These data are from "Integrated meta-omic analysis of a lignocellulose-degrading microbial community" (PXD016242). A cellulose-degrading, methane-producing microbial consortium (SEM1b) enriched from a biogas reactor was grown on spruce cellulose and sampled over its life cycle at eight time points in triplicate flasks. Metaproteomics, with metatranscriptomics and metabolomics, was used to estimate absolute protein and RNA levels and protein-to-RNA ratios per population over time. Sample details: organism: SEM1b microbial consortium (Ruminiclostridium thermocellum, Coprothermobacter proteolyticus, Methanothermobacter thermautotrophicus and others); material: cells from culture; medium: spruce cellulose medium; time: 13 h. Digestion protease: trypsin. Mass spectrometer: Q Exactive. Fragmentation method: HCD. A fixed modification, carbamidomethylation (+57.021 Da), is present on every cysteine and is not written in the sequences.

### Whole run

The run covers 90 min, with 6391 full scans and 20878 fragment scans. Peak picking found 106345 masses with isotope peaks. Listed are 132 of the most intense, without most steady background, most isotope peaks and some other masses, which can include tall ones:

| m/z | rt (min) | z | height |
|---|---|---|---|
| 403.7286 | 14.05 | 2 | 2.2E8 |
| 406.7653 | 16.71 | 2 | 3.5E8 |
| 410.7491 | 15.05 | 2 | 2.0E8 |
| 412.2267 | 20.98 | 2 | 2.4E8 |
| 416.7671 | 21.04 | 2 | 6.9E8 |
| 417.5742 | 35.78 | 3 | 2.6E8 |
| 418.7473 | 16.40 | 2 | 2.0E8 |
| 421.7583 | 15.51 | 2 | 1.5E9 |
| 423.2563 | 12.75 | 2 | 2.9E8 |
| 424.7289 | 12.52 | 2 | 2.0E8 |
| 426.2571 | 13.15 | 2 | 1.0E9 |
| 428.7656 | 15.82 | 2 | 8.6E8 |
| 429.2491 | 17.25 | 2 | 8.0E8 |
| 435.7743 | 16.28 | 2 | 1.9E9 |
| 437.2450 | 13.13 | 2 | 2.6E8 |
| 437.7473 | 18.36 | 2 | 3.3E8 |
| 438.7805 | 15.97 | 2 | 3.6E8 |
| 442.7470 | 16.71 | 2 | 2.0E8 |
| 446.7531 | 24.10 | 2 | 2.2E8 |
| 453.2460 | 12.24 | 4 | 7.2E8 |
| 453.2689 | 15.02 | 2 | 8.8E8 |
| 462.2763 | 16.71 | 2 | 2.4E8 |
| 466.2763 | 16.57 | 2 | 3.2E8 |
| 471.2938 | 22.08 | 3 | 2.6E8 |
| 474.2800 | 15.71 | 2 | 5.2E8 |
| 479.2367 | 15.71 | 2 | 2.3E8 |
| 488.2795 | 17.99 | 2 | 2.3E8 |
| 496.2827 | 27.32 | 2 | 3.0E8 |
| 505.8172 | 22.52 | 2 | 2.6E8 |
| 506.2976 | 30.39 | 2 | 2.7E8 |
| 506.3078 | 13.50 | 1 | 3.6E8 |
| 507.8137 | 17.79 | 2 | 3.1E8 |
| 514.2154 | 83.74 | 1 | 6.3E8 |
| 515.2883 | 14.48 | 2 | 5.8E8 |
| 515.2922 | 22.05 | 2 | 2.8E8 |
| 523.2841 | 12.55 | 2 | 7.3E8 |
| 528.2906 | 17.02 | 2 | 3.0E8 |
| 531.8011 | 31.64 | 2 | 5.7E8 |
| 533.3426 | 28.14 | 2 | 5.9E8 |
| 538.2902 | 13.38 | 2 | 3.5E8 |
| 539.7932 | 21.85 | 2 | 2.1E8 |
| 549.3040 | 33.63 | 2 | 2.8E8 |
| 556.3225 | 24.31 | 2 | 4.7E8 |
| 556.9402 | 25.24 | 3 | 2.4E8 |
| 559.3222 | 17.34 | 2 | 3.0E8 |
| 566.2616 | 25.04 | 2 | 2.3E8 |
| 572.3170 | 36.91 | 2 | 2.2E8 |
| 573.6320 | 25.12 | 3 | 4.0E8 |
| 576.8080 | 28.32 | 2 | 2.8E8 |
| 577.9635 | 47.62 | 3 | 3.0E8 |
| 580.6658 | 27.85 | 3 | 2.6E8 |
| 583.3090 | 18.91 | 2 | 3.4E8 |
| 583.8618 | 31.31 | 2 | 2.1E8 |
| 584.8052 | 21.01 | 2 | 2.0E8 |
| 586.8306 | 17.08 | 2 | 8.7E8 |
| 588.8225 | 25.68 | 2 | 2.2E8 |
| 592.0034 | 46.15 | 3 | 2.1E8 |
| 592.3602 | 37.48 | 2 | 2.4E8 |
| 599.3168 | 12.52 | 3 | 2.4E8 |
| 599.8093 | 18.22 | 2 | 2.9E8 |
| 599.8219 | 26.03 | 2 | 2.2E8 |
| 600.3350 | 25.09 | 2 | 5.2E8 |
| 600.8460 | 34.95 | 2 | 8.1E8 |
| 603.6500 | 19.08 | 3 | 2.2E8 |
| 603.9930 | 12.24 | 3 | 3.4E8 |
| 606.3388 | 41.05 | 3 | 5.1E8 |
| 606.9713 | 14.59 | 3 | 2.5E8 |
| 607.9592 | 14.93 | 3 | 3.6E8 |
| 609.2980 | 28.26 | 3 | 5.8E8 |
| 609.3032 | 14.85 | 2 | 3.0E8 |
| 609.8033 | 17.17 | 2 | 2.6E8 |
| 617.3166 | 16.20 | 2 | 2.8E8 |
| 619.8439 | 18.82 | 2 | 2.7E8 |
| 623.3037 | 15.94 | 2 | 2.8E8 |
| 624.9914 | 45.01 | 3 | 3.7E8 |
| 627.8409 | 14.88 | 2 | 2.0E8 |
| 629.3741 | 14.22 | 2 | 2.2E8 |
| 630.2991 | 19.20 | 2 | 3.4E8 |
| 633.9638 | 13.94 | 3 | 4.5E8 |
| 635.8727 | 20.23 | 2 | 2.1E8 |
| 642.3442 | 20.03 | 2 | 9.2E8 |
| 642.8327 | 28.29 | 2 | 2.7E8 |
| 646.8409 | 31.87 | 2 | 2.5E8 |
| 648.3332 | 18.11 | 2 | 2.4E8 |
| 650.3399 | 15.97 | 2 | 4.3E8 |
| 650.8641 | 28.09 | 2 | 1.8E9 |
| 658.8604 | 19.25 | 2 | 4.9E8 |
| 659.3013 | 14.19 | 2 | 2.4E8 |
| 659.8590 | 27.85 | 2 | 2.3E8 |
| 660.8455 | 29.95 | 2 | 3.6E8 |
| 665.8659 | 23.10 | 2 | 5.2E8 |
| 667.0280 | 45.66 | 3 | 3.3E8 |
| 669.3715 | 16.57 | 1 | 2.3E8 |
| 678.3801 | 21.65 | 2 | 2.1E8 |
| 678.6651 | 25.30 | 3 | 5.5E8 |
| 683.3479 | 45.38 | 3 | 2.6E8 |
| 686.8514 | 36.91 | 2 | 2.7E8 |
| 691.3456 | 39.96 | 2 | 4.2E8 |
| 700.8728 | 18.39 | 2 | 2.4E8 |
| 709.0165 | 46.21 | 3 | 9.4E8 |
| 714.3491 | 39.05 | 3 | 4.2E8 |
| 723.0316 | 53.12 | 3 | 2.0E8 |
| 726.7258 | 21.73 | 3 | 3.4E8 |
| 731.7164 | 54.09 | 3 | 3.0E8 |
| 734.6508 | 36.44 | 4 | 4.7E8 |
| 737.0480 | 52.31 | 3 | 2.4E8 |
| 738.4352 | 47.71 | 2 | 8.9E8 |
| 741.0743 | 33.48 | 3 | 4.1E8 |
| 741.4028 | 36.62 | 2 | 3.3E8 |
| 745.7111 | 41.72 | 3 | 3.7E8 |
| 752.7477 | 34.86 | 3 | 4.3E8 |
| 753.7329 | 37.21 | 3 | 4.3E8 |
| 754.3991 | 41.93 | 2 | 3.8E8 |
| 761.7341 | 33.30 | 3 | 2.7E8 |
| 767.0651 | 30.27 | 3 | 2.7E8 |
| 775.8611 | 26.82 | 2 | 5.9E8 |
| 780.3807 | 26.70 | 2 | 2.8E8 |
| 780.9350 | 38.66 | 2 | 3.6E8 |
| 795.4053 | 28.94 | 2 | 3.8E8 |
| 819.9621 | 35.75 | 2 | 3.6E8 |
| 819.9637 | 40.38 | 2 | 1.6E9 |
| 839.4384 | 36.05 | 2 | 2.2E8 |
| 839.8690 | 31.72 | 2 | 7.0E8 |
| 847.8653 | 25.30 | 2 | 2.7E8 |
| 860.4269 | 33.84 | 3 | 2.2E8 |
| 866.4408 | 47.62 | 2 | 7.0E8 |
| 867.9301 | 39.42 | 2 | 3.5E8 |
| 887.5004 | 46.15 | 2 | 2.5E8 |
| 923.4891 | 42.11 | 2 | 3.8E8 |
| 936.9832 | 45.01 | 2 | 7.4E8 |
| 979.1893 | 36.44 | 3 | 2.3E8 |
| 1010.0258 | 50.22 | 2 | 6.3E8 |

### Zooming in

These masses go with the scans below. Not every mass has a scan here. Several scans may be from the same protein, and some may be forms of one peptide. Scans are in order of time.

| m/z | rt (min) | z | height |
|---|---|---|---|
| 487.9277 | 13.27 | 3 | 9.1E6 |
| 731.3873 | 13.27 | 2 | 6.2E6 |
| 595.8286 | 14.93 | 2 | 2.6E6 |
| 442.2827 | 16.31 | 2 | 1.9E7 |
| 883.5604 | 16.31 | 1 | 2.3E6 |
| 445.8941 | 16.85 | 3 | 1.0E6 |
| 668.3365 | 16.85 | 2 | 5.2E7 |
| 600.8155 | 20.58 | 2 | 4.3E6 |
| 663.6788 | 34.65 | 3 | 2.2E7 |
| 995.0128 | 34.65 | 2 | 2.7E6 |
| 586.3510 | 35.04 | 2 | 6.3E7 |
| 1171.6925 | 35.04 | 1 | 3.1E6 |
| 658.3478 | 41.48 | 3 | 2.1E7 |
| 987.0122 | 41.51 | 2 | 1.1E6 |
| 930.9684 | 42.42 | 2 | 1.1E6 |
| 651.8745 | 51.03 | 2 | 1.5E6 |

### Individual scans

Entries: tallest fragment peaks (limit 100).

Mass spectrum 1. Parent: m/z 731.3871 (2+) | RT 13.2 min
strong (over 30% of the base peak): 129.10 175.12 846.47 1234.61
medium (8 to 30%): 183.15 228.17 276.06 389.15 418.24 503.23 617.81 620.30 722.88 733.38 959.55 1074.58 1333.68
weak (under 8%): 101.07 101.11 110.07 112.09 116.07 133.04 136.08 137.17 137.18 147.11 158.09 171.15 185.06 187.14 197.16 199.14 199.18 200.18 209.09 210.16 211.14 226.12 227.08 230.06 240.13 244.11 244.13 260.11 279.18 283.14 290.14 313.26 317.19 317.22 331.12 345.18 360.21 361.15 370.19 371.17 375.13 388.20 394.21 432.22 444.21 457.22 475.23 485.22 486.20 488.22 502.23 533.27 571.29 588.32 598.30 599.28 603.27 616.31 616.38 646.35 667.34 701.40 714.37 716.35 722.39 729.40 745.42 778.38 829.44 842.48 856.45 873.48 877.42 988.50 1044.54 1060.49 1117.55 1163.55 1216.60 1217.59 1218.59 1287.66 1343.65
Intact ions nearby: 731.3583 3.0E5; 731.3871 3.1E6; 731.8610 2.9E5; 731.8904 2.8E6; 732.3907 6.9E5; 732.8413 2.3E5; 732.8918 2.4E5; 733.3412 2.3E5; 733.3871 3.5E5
Explained peaks: 101.11 (a(1)), 112.09 (immonium R-NH3), 133.04 (immonium C(cam)), 158.09 (y(1)-NH3), 175.12 (y(1)), 200.18 (a(2)), 210.16 (b(2)-H2O), 211.14 (b(2)-NH3), 228.17 (b(2)), 244.13 (internal DK), 260.11 (internal VC), 276.06 (internal CD), 290.14 (y(2)), 360.21 (a(3)), 370.19 (b(3)-H2O), 371.17 (b(3)-NH3), 375.13 (internal VCD), 388.20 (b(3)), 389.15 (internal CDI), 418.24 (y(3)), 475.23 (a(4)), 485.22 (b(4)-H2O), 486.20 (b(4)-NH3), 488.22 (internal VCDI), 502.23 (internal CDII), 503.23 (b(4)), 533.27 (y(4)), 588.32 (a(5)), 598.30 (b(5)-H2O), 599.28 (b(5)-NH3), 603.27 (y(5)-NH3), 616.31 (b(5)), 617.81 (y(10)++), 620.30 (y(5)), 667.34 (y(11)++), 701.40 (a(6)), 716.35 (y(6)-NH3), 722.39 (prec-H2O++), 722.88 (prec-NH3++), 729.40 (b(6)), 733.38 (y(6)), 829.44 (y(7)-NH3), 842.48 (b(7)), 846.47 (y(7)), 959.55 (y(8)), 1044.54 (b(9)), 1074.58 (y(9)), 1216.60 (y(10)-H2O), 1217.59 (y(10)-NH3), 1234.61 (y(10)), 1287.66 (b(11)), 1333.68 (y(11))
Shortlist:
1. KVCDIILSDKDR - 99%
From: Aspartokinase (Cthe_1375, A3DF78, Acetivibrio thermocellus)

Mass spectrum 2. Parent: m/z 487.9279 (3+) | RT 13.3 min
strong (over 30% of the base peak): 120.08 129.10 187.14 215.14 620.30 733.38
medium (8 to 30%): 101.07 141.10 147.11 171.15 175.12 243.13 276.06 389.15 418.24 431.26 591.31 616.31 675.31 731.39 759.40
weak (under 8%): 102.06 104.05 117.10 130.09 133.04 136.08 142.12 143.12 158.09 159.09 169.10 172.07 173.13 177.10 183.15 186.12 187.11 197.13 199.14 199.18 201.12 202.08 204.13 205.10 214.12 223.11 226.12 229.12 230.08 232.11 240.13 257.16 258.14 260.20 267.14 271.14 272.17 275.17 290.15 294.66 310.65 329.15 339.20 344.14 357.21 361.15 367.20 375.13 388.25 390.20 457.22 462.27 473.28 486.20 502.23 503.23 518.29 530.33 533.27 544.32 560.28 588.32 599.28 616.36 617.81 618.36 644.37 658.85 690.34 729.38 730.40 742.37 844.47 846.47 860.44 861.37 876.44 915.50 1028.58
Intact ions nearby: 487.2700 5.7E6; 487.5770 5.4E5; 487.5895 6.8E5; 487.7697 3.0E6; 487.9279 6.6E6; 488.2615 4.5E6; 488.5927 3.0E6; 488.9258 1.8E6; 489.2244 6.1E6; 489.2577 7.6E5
The same neutral mass as scan 1, at another charge and at about the same time. Recurring here: scan 1's y(1), y(2), y(3), y(4), y(5), y(6), y(7) and y(10)++.
Explained peaks: 133.04 (immonium C(cam)), 158.09 (y(1)-NH3), 175.12 (y(1)), 267.14 (y(4)++), 290.15 (y(2)), 310.65 (y(5)++), 367.20 (y(6)++), 375.13 (internal VCD), 389.15 (internal CDI), 418.24 (y(3)), 486.20 (b(4)-NH3), 502.23 (internal CDII), 503.23 (b(4)), 533.27 (y(4)), 588.32 (a(5)), 599.28 (b(5)-NH3), 616.31 (b(5)), 617.81 (y(10)++), 620.30 (y(5)), 731.39 (prec++), 733.38 (y(6)), 846.47 (y(7))
Shortlist:
1. KVCDIILSDKDR - 99%
From: Aspartokinase (Cthe_1375, A3DF78, Acetivibrio thermocellus)
Probable co-eluting peptide: TIDNVGNIK/2 at m/z 487.27, with 147.11 (y(1)), 215.14 (b(2)), 260.20 (y(2)), 431.26 (y(4)), 530.33 (y(5)), 644.37 (y(6)), 759.40 (y(7))

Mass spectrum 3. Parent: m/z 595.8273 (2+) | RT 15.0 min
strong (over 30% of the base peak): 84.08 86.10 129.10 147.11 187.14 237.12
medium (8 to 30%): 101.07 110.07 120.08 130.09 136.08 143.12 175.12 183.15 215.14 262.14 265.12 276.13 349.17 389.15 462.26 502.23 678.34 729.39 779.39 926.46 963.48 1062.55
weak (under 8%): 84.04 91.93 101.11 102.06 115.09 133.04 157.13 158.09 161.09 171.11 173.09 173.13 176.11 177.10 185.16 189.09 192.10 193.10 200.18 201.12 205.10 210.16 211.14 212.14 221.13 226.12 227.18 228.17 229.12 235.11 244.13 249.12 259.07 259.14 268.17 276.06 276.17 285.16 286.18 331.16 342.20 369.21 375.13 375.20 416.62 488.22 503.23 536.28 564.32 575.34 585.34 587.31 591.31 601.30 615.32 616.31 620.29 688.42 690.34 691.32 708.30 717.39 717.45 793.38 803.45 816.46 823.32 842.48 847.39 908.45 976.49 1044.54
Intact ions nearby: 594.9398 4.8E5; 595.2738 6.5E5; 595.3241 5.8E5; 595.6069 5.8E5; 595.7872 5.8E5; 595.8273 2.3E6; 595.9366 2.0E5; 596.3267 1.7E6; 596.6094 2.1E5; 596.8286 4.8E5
Relative to scan 1, the neutral mass is about 271.12 Da lighter. The peaks in common include that scan's b(2), b(4), b(5), b(6), b(7) and b(9). Shifted by that mass: that scan's y(4) to 262.14 (y(2) here), y(5) to 349.17 (y(3) here), y(6) to 462.26 (y(4) here), y(7) to 575.34 (y(5) here), y(8) to 688.42 (y(6) here).
Explained peaks: 84.08 (immonium K-NH3), 86.10 (immonium L/I), 101.11 (a(1)), 129.10 (y(1)-H2O), 130.09 (y(1)-NH3), 133.04 (immonium C(cam)), 147.11 (y(1)), 200.18 (a(2)), 210.16 (b(2)-H2O), 211.14 (b(2)-NH3), 228.17 (b(2)), 244.13 (y(2)-H2O), 262.14 (y(2)), 331.16 (y(3)-H2O), 342.20 (internal DII), 349.17 (y(3)), 375.13 (internal VCD), 389.15 (internal CDI), 462.26 (y(4)), 488.22 (internal VCDI), 502.23 (internal CDII), 503.23 (b(4)), 575.34 (y(5)), 587.31 (prec-NH3++), 616.31 (b(5)), 688.42 (y(6)), 729.39 (b(6)), 803.45 (y(7)), 842.48 (b(7)), 963.48 (y(8)), 1044.54 (b(9)), 1062.55 (y(9))
Shortlist:
1. KVCDIILSDK - 99%
From: Aspartokinase (Cthe_1375, A3DF78, Acetivibrio thermocellus)

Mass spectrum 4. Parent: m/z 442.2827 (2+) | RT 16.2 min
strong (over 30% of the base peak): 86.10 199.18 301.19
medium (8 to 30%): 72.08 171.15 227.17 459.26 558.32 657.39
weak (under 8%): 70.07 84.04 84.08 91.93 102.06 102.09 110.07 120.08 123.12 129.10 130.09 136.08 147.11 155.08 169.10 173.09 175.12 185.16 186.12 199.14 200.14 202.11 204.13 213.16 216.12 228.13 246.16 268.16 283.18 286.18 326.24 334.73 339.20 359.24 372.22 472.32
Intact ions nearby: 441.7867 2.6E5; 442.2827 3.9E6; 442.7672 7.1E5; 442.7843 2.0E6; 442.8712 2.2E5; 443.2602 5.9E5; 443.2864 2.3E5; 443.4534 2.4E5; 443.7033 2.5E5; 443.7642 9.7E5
Explained peaks: 70.07 (immonium P), 72.08 (immonium V), 84.08 (immonium K-NH3), 86.10 (immonium L/I), 129.10 (y(1)-H2O), 130.09 (y(1)-NH3), 147.11 (y(1)), 155.08 (internal PG), 169.10 (internal AP), 171.15 (internal VV-CO), 185.16 (internal IV-CO), 186.12 (y(2)-H2O), 199.14 (internal VV), 199.18 (a(2)), 204.13 (y(2)), 213.16 (internal IV), 227.17 (b(2)), 268.16 (internal VVS-H2O), 283.18 (y(3)-H2O), 286.18 (internal VVS), 301.19 (y(3)), 326.24 (b(3)), 372.22 (y(4)), 459.26 (y(5)), 558.32 (y(6)), 657.39 (y(7))
Shortlist:
1. LIVVSAPGK - 99%
From: Aspartokinase (Cthe_1375, A3DF78, Acetivibrio thermocellus)

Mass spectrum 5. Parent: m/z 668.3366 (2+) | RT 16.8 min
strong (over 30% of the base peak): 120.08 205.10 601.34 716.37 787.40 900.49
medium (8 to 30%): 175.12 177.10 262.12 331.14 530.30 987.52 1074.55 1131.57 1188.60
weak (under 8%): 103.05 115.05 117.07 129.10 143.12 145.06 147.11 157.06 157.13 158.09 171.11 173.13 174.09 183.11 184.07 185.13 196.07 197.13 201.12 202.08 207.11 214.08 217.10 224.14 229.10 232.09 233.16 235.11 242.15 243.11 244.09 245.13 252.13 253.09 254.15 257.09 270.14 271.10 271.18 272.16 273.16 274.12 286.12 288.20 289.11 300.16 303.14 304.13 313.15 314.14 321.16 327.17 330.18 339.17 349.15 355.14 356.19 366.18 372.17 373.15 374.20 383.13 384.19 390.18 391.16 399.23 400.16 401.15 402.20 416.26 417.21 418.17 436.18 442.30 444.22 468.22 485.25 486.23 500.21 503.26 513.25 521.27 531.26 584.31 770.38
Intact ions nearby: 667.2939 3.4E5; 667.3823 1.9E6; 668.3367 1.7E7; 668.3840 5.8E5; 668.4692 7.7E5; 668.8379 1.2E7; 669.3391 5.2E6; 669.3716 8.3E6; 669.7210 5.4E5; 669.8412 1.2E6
Explained peaks: 115.05 (internal GG), 117.07 (internal GS-CO), 120.08 (immonium F), 145.06 (internal GS), 157.13 (internal LA-CO), 158.09 (y(1)-NH3), 173.13 (internal SL-CO), 175.12 (y(1)), 177.10 (a(2)), 183.11 (internal SL-H2O), 184.07 (internal GGS-H2O), 185.13 (internal LA), 201.12 (internal SL), 202.08 (internal GGS), 205.10 (b(2)), 214.08 (internal GSS-H2O), 232.09 (internal GSS), 242.15 (internal QI), 243.11 (internal NQ), 254.15 (internal SLA-H2O), 262.12 (b(3)), 271.18 (y(2)-NH3), 272.16 (internal SLA), 288.20 (y(2)), 289.11 (internal GGSS), 300.16 (internal LAD), 314.14 (internal ANQ), 321.16 (a(4)), 331.14 (b(4)-H2O), 349.15 (b(4)), 356.19 (internal NQI), 399.23 (y(3)-NH3), 416.26 (y(3)), 418.17 (b(5)-H2O), 436.18 (b(5)), 485.25 (y(9)-H2O++), 530.30 (y(4)), 531.26 (b(6)-H2O), 584.31 (y(5)-NH3), 601.34 (y(5)), 716.37 (y(6)), 770.38 (y(7)-NH3), 787.40 (y(7)), 900.49 (y(8)), 987.52 (y(9)), 1074.55 (y(10)), 1131.57 (y(11)), 1188.60 (y(12))
Shortlist:
1. FGGSSLADANQIR - 99%
From: Aspartokinase (Cthe_1375, A3DF78, Acetivibrio thermocellus)

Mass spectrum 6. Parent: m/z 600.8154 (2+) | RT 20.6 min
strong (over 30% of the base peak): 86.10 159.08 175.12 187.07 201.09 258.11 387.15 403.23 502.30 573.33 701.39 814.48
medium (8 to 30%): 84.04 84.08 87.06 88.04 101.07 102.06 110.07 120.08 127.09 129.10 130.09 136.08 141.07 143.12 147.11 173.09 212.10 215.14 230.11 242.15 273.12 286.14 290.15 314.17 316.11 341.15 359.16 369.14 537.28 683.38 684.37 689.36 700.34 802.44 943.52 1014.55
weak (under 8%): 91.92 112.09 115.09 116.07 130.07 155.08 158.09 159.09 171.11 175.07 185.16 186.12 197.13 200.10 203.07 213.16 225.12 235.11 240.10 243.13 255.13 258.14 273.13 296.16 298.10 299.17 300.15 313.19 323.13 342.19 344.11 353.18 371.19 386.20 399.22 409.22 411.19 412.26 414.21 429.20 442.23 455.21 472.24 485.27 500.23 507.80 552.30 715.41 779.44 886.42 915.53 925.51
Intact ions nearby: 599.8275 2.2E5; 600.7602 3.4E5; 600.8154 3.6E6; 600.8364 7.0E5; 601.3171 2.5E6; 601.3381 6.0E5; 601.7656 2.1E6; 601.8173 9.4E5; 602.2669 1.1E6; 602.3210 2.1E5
Explained peaks: 84.04 (immonium E-H2O), 86.10 (immonium L/I), 88.04 (immonium D), 101.07 (immonium Q), 102.06 (immonium E), 112.09 (immonium R-NH3), 143.12 (internal AV-CO), 158.09 (y(1)-NH3), 159.08 (a(2)), 171.11 (internal AV), 173.09 (internal AE-CO), 175.12 (y(1)), 185.16 (internal VI-CO), 187.07 (b(2)), 200.10 (internal QA), 201.09 (internal AE), 213.16 (internal VI), 215.14 (internal EL-CO), 225.12 (internal EL-H2O), 230.11 (a(3)), 240.10 (b(3)-H2O), 242.15 (internal LQ), 243.13 (internal EL), 258.11 (b(3)), 273.12 (y(2)-NH3), 290.15 (y(2)), 296.16 (internal AEL-H2O), 298.10 (internal DAE-H2O), 299.17 (internal QAV), 313.19 (internal LQA), 314.17 (internal AEL), 316.11 (internal DAE), 342.19 (y(6)-H2O++), 353.18 (internal ELQ-H2O), 359.16 (a(4)), 369.14 (b(4)-H2O), 371.19 (internal ELQ), 386.20 (y(3)-NH3), 387.15 (b(4)), 399.22 (y(7)-NH3++), 403.23 (y(3)), 412.26 (internal LQAV), 429.20 (internal DAEL), 442.23 (internal AELQ), 472.24 (a(5)), 485.27 (y(4)-NH3), 500.23 (b(5)), 502.30 (y(4)), 573.33 (y(5)), 683.38 (y(6)-H2O), 684.37 (y(6)-NH3), 701.39 (y(6)), 814.48 (y(7)), 925.51 (y(8)-H2O), 943.52 (y(8)), 1014.55 (y(9))
Shortlist:
1. ADAELQAVIDR - 99%
From: Aspartokinase (Cthe_1375, A3DF78, Acetivibrio thermocellus)

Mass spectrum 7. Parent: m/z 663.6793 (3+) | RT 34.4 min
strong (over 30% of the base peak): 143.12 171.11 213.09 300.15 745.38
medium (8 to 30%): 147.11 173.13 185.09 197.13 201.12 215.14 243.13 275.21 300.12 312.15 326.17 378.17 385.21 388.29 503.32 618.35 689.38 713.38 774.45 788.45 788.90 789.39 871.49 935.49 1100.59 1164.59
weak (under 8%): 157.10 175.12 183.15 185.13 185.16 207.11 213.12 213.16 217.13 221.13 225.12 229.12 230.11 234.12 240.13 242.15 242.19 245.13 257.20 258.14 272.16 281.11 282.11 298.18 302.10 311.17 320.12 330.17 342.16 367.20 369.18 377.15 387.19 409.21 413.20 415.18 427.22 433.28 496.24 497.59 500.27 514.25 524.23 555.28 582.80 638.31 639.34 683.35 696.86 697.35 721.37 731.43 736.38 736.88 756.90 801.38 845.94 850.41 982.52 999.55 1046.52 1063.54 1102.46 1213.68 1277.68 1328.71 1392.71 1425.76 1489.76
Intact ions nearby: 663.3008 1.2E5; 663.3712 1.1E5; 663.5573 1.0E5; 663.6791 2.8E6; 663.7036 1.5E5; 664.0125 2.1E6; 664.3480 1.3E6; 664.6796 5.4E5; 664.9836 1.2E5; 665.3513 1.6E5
Explained peaks: 143.12 (a(2)), 147.11 (y(1)), 157.10 (internal SP-CO), 171.11 (b(2)), 173.13 (internal LS-CO), 185.09 (internal SP), 197.13 (internal IT-H2O), 201.12 (internal LS), 213.09 (internal PD), 215.14 (internal IT), 225.12 (internal LE-H2O), 229.12 (internal DI), 230.11 (internal TQ), 242.19 (internal LK), 243.13 (internal LE), 257.20 (y(2)-H2O), 272.16 (a(3)), 275.21 (y(2)), 282.11 (internal SPD-H2O), 298.18 (internal LSP), 300.12 (internal SPD), 300.15 (b(3)), 302.10 (internal ADD), 312.15 (internal ELS-H2O), 326.17 (internal PDI), 330.17 (internal ELS), 377.15 (internal TQM(ox)), 388.29 (y(3)), 413.20 (internal LSPD), 415.18 (internal ADDL), 427.22 (internal ELSP), 500.27 (b(5)), 503.32 (y(4)), 555.28 (internal PDITQ), 582.80 (y(10)++), 618.35 (y(5)), 639.34 (y(11)++), 689.38 (y(6)), 696.86 (y(12)++), 697.35 (y(12)++ 13C), 713.38 (y(13)-CH4SO++), 736.38 (y(13)-H2O++), 736.88 (y(13)-H2O++ 13C), 745.38 (y(13)++), 756.90 (y(14)-CH4SO++), 788.45 (y(7)), 788.90 (y(14)++), 789.39 (y(14)++ 13C), 871.49 (y(8)-CH4SO), 935.49 (y(8)), 999.55 (y(9)-CH4SO), 1046.52 (y(9)-NH3), 1063.54 (y(9)), 1100.59 (y(10)-CH4SO), 1164.59 (y(10)), 1213.68 (y(11)-CH4SO), 1277.68 (y(11)), 1328.71 (y(12)-CH4SO), 1392.71 (y(12)), 1425.76 (y(13)-CH4SO), 1489.76 (y(13))
Shortlist:
1. GLELSPDITQM(ox)VADDLKK - 99%
From: Aspartokinase (Cthe_1375, A3DF78, Acetivibrio thermocellus)

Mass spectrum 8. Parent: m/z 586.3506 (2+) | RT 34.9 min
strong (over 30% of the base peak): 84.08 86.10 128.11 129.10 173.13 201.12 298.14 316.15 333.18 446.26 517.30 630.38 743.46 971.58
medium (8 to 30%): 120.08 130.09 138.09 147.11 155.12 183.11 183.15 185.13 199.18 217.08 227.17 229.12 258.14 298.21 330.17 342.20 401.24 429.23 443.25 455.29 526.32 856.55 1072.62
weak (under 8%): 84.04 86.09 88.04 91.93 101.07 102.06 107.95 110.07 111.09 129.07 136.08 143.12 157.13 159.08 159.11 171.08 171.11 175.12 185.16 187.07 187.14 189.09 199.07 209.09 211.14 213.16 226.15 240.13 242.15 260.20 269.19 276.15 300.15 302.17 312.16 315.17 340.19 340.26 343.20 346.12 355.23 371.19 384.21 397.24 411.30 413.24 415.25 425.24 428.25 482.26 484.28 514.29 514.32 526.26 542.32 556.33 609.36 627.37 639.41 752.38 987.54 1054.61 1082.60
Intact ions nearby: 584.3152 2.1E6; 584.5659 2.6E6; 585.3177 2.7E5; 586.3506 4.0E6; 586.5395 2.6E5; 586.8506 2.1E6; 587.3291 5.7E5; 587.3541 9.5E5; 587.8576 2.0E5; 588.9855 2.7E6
Explained peaks: 84.04 (immonium E-H2O), 84.08 (immonium K-NH3), 86.10 (immonium L/I), 88.04 (immonium D), 102.06 (immonium E), 129.10 (y(1)-H2O), 130.09 (y(1)-NH3), 143.12 (internal LG-CO), 147.11 (y(1)), 157.13 (internal IA-CO), 159.08 (internal GE-CO), 171.11 (internal LG), 173.13 (a(2)), 183.11 (b(2)-H2O), 185.13 (internal IA), 187.07 (internal GE), 189.09 (internal TD-CO), 199.07 (internal TD-H2O), 199.18 (internal LL-CO), 201.12 (b(2)), 217.08 (internal TD), 227.17 (internal LL), 229.12 (internal DL), 242.15 (internal ALG), 258.14 (y(2)-H2O), 276.15 (y(2)), 298.14 (b(3)-H2O), 298.21 (internal LIA), 300.15 (internal LGE), 312.16 (internal TDL-H2O), 315.17 (y(3)-H2O), 316.15 (b(3)), 330.17 (internal TDL), 333.18 (y(3)), 340.26 (internal LLI), 342.20 (internal DLL), 355.23 (internal IALG), 371.19 (internal ALGE), 401.24 (a(4)), 411.30 (internal LLIA), 428.25 (y(4)-H2O), 429.23 (b(4)), 443.25 (internal TDLL), 446.26 (y(4)), 455.29 (internal DLLI), 514.32 (a(5)), 517.30 (y(5)), 542.32 (b(5)), 630.38 (y(6)), 743.46 (y(7)), 856.55 (y(8)), 971.58 (y(9)), 1054.61 (y(10)-H2O), 1072.62 (y(10))
Shortlist:
1. VTDLLIALGEK - 99%
From: Aspartokinase (Cthe_1375, A3DF78, Acetivibrio thermocellus)

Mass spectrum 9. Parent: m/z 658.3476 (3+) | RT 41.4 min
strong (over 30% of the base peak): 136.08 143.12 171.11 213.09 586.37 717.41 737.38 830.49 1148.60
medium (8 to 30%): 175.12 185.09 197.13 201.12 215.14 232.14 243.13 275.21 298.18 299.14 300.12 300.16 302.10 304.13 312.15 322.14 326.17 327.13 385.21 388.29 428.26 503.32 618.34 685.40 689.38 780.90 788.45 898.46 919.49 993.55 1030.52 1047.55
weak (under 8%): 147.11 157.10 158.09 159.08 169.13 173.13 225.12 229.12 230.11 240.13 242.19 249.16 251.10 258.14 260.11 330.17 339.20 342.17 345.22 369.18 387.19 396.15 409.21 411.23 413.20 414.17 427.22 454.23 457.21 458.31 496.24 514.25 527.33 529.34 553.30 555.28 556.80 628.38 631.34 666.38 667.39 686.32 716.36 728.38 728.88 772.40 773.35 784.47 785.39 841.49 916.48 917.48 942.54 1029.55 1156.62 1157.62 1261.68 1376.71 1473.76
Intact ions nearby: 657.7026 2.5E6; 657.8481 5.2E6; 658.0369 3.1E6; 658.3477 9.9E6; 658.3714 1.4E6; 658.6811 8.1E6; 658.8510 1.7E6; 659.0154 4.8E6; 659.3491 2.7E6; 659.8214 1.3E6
Against scan 7, the neutral mass is about 16.00 Da lighter. The peaks in common include scan 7's b(3), y(1), y(2), y(3), y(4), y(5), y(6) and y(7). Moved by the same mass, divided by the ion's charge: scan 7's y(8) to 919.49, y(9) to 1047.55, y(10) to 1148.60, y(11) to 1261.68, y(11)++ to 631.34.
Explained peaks: 143.12 (a(2)), 147.11 (y(1)), 171.11 (b(2)), 275.21 (y(2)), 298.18 (internal LSP), 300.12 (internal SPD), 300.16 (b(3)), 302.10 (internal ADD), 312.15 (internal ELS-H2O), 326.17 (internal PDI), 330.17 (internal ELS), 388.29 (y(3)), 413.20 (internal LSPD), 427.22 (internal ELSP), 503.32 (y(4)), 555.28 (internal PDITQ), 618.34 (y(5)), 631.34 (y(11)++), 686.32 (internal PDITQM), 689.38 (y(6)), 728.38 (y(13)-H2O++), 728.88 (y(13)-NH3++), 737.38 (y(13)++), 780.90 (y(14)++), 788.45 (y(7)), 919.49 (y(8)), 1029.55 (y(9)-H2O), 1030.52 (y(9)-NH3), 1047.55 (y(9)), 1148.60 (y(10)), 1261.68 (y(11)), 1376.71 (y(12)), 1473.76 (y(13))
Shortlist:
1. GLELSPDITQMVADDLKK - 99%
From: Aspartokinase (Cthe_1375, A3DF78, Acetivibrio thermocellus)
Probable co-eluting peptide: IPIQDVYSITGVGTVPVGR/3 at m/z 657.70, with 175.12 (y(1)), 232.14 (y(2)), 428.26 (y(4)), 527.33 (y(5)), 628.38 (y(6)), 666.38 (b(6)), 685.40 (y(7)), 784.47 (y(8)), 841.49 (y(9)), 942.54 (y(10))

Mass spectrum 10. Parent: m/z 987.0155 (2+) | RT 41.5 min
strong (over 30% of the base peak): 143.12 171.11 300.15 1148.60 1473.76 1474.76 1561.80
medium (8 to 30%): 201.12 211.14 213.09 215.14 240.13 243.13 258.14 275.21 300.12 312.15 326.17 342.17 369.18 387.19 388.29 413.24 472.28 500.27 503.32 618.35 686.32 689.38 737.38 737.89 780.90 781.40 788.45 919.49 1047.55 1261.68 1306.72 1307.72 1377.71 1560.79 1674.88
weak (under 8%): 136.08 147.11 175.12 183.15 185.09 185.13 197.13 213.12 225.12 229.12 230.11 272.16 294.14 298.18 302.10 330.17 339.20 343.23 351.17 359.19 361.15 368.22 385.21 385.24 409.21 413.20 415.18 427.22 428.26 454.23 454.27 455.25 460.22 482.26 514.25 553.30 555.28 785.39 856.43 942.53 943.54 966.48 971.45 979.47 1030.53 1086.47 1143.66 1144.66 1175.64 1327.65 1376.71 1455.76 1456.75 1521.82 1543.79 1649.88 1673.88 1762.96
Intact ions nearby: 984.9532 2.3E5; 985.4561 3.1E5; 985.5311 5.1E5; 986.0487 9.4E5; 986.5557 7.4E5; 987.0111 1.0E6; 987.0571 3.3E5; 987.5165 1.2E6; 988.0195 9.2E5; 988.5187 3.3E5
The same neutral mass as scan 9, in a different charge state and at about the same time. Recurring here: that scan's y(8), y(9), y(10), y(11), y(12), y(13), y(13)++ and y(14)++.
Explained peaks: 143.12 (a(2)), 147.11 (y(1)), 171.11 (b(2)), 185.09 (internal SP), 197.13 (internal IT-H2O), 201.12 (internal LS), 213.09 (internal PD), 215.14 (internal IT), 225.12 (internal LE-H2O), 229.12 (internal DI), 230.11 (internal TQ), 243.13 (internal LE), 272.16 (a(3)), 275.21 (y(2)), 298.18 (internal LSP), 300.12 (internal SPD), 300.15 (b(3)), 302.10 (internal ADD), 312.15 (internal ELS-H2O), 326.17 (internal PDI), 330.17 (internal ELS), 361.15 (internal TQM), 385.24 (a(4)), 388.29 (y(3)), 413.20 (internal LSPD), 413.24 (b(4)), 415.18 (internal ADDL), 427.22 (internal ELSP), 460.22 (internal TQMV), 472.28 (a(5)), 482.26 (b(5)-H2O), 500.27 (b(5)), 503.32 (y(4)), 555.28 (internal PDITQ), 618.35 (y(5)), 686.32 (internal PDITQM), 689.38 (y(6)), 737.38 (y(13)++), 737.89 (y(13)++ 13C), 780.90 (y(14)++), 781.40 (y(14)++ 13C), 788.45 (y(7)), 919.49 (y(8)), 1030.53 (y(9)-NH3), 1047.55 (y(9)), 1148.60 (y(10)), 1261.68 (y(11)), 1376.71 (y(12)), 1377.71 (y(12) 13C), 1455.76 (y(13)-H2O), 1456.75 (y(13)-H2O 13C), 1473.76 (y(13)), 1474.76 (y(13) 13C), 1560.79 (y(14)), 1561.80 (y(14) 13C), 1673.88 (y(15))
Shortlist:
1. GLELSPDITQMVADDLKK - 99%
From: Aspartokinase (Cthe_1375, A3DF78, Acetivibrio thermocellus)

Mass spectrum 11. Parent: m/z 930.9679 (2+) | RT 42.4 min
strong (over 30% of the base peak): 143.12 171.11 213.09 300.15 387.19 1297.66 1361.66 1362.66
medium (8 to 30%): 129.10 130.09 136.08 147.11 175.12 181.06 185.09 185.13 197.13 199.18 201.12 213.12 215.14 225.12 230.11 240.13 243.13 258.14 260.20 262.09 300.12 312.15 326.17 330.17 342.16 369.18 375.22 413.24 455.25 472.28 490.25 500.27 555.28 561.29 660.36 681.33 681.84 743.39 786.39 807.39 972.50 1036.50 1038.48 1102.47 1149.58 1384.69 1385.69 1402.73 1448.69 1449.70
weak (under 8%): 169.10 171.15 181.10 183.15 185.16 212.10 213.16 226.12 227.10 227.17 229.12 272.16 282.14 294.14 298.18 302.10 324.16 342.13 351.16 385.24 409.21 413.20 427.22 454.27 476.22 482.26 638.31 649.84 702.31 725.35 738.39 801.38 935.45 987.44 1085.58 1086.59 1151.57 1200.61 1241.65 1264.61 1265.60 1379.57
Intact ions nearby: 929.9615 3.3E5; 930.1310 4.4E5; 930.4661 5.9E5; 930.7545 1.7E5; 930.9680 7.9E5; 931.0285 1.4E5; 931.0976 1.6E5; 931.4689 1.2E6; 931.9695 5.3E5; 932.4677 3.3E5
Against scan 7, the neutral mass is about 128.09 Da lighter. Recurring here: that scan's b(2), b(3), b(5) and y(1). Moved by the same mass: scan 7's y(3) to 260.20 (y(2) here), y(4) to 375.22 (y(3) here), y(5) to 490.25 (y(4) here), y(6) to 561.29 (y(5) here), y(7) to 660.36 (y(6) here).
Explained peaks: 129.10 (y(1)-H2O), 130.09 (y(1)-NH3), 143.12 (a(2)), 147.11 (y(1)), 171.11 (b(2)), 260.20 (y(2)), 272.16 (a(3)), 282.14 (b(3)-H2O), 298.18 (internal LSP), 300.12 (internal SPD), 300.15 (b(3)), 302.10 (internal ADD), 312.15 (internal ELS-H2O), 326.17 (internal PDI), 330.17 (internal ELS), 375.22 (y(3)), 385.24 (a(4)), 413.20 (internal LSPD), 413.24 (b(4)), 427.22 (internal ELSP), 472.28 (a(5)), 476.22 (internal TQM(ox)V), 482.26 (b(5)-H2O), 490.25 (y(4)), 500.27 (b(5)), 555.28 (internal PDITQ), 561.29 (y(5)), 660.36 (y(6)), 681.33 (y(12)++), 681.84 (y(12)++ 13C), 702.31 (internal PDITQM(ox)), 743.39 (y(7)-CH4SO), 807.39 (y(7)), 935.45 (y(8)), 972.50 (y(9)-CH4SO), 1036.50 (y(9)), 1085.58 (y(10)-CH4SO), 1086.59 (y(10)-CH4SO 13C), 1149.58 (y(10)), 1200.61 (y(11)-CH4SO), 1264.61 (y(11)), 1297.66 (y(12)-CH4SO), 1361.66 (y(12)), 1362.66 (y(12) 13C), 1384.69 (y(13)-CH4SO), 1385.69 (y(13)-CH4SO 13C), 1448.69 (y(13)), 1449.70 (y(13) 13C)
Shortlist:
1. GLELSPDITQM(ox)VADDLK - 99%
From: Aspartokinase (Cthe_1375, A3DF78, Acetivibrio thermocellus)

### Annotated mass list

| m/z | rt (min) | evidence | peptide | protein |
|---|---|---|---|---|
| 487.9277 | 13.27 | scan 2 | KVCDIILSDKDR | Aspartokinase (A3DF78) |
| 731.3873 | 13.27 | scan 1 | KVCDIILSDKDR | Aspartokinase (A3DF78) |
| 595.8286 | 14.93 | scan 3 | KVCDIILSDK | Aspartokinase (A3DF78) |
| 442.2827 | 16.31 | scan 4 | LIVVSAPGK | Aspartokinase (A3DF78) |
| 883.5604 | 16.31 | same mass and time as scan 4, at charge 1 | LIVVSAPGK | Aspartokinase (A3DF78) |
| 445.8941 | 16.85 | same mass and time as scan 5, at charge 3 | FGGSSLADANQIR | Aspartokinase (A3DF78) |
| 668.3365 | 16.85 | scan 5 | FGGSSLADANQIR | Aspartokinase (A3DF78) |
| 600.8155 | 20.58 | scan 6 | ADAELQAVIDR | Aspartokinase (A3DF78) |
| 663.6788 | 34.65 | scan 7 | GLELSPDITQM(ox)VADDLKK | Aspartokinase (A3DF78) |
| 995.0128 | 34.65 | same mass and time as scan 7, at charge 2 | GLELSPDITQM(ox)VADDLKK | Aspartokinase (A3DF78) |
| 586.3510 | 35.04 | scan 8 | VTDLLIALGEK | Aspartokinase (A3DF78) |
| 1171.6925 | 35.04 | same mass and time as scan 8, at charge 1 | VTDLLIALGEK | Aspartokinase (A3DF78) |
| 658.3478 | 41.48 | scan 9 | GLELSPDITQMVADDLKK | Aspartokinase (A3DF78) |
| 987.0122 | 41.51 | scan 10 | GLELSPDITQMVADDLKK | Aspartokinase (A3DF78) |
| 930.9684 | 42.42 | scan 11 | GLELSPDITQM(ox)VADDLK | Aspartokinase (A3DF78) |
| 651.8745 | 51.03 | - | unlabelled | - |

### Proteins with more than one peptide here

- Scans 1, 2, 3, 4, 5, 6, 7, 8, 9, 10 and 11: 8 peptides of Aspartokinase (Cthe_1375, A3DF78, Acetivibrio thermocellus). These scans cover residues 6-30, 32-40, 48-58, 65-75 and 82-99 of its 449 residues.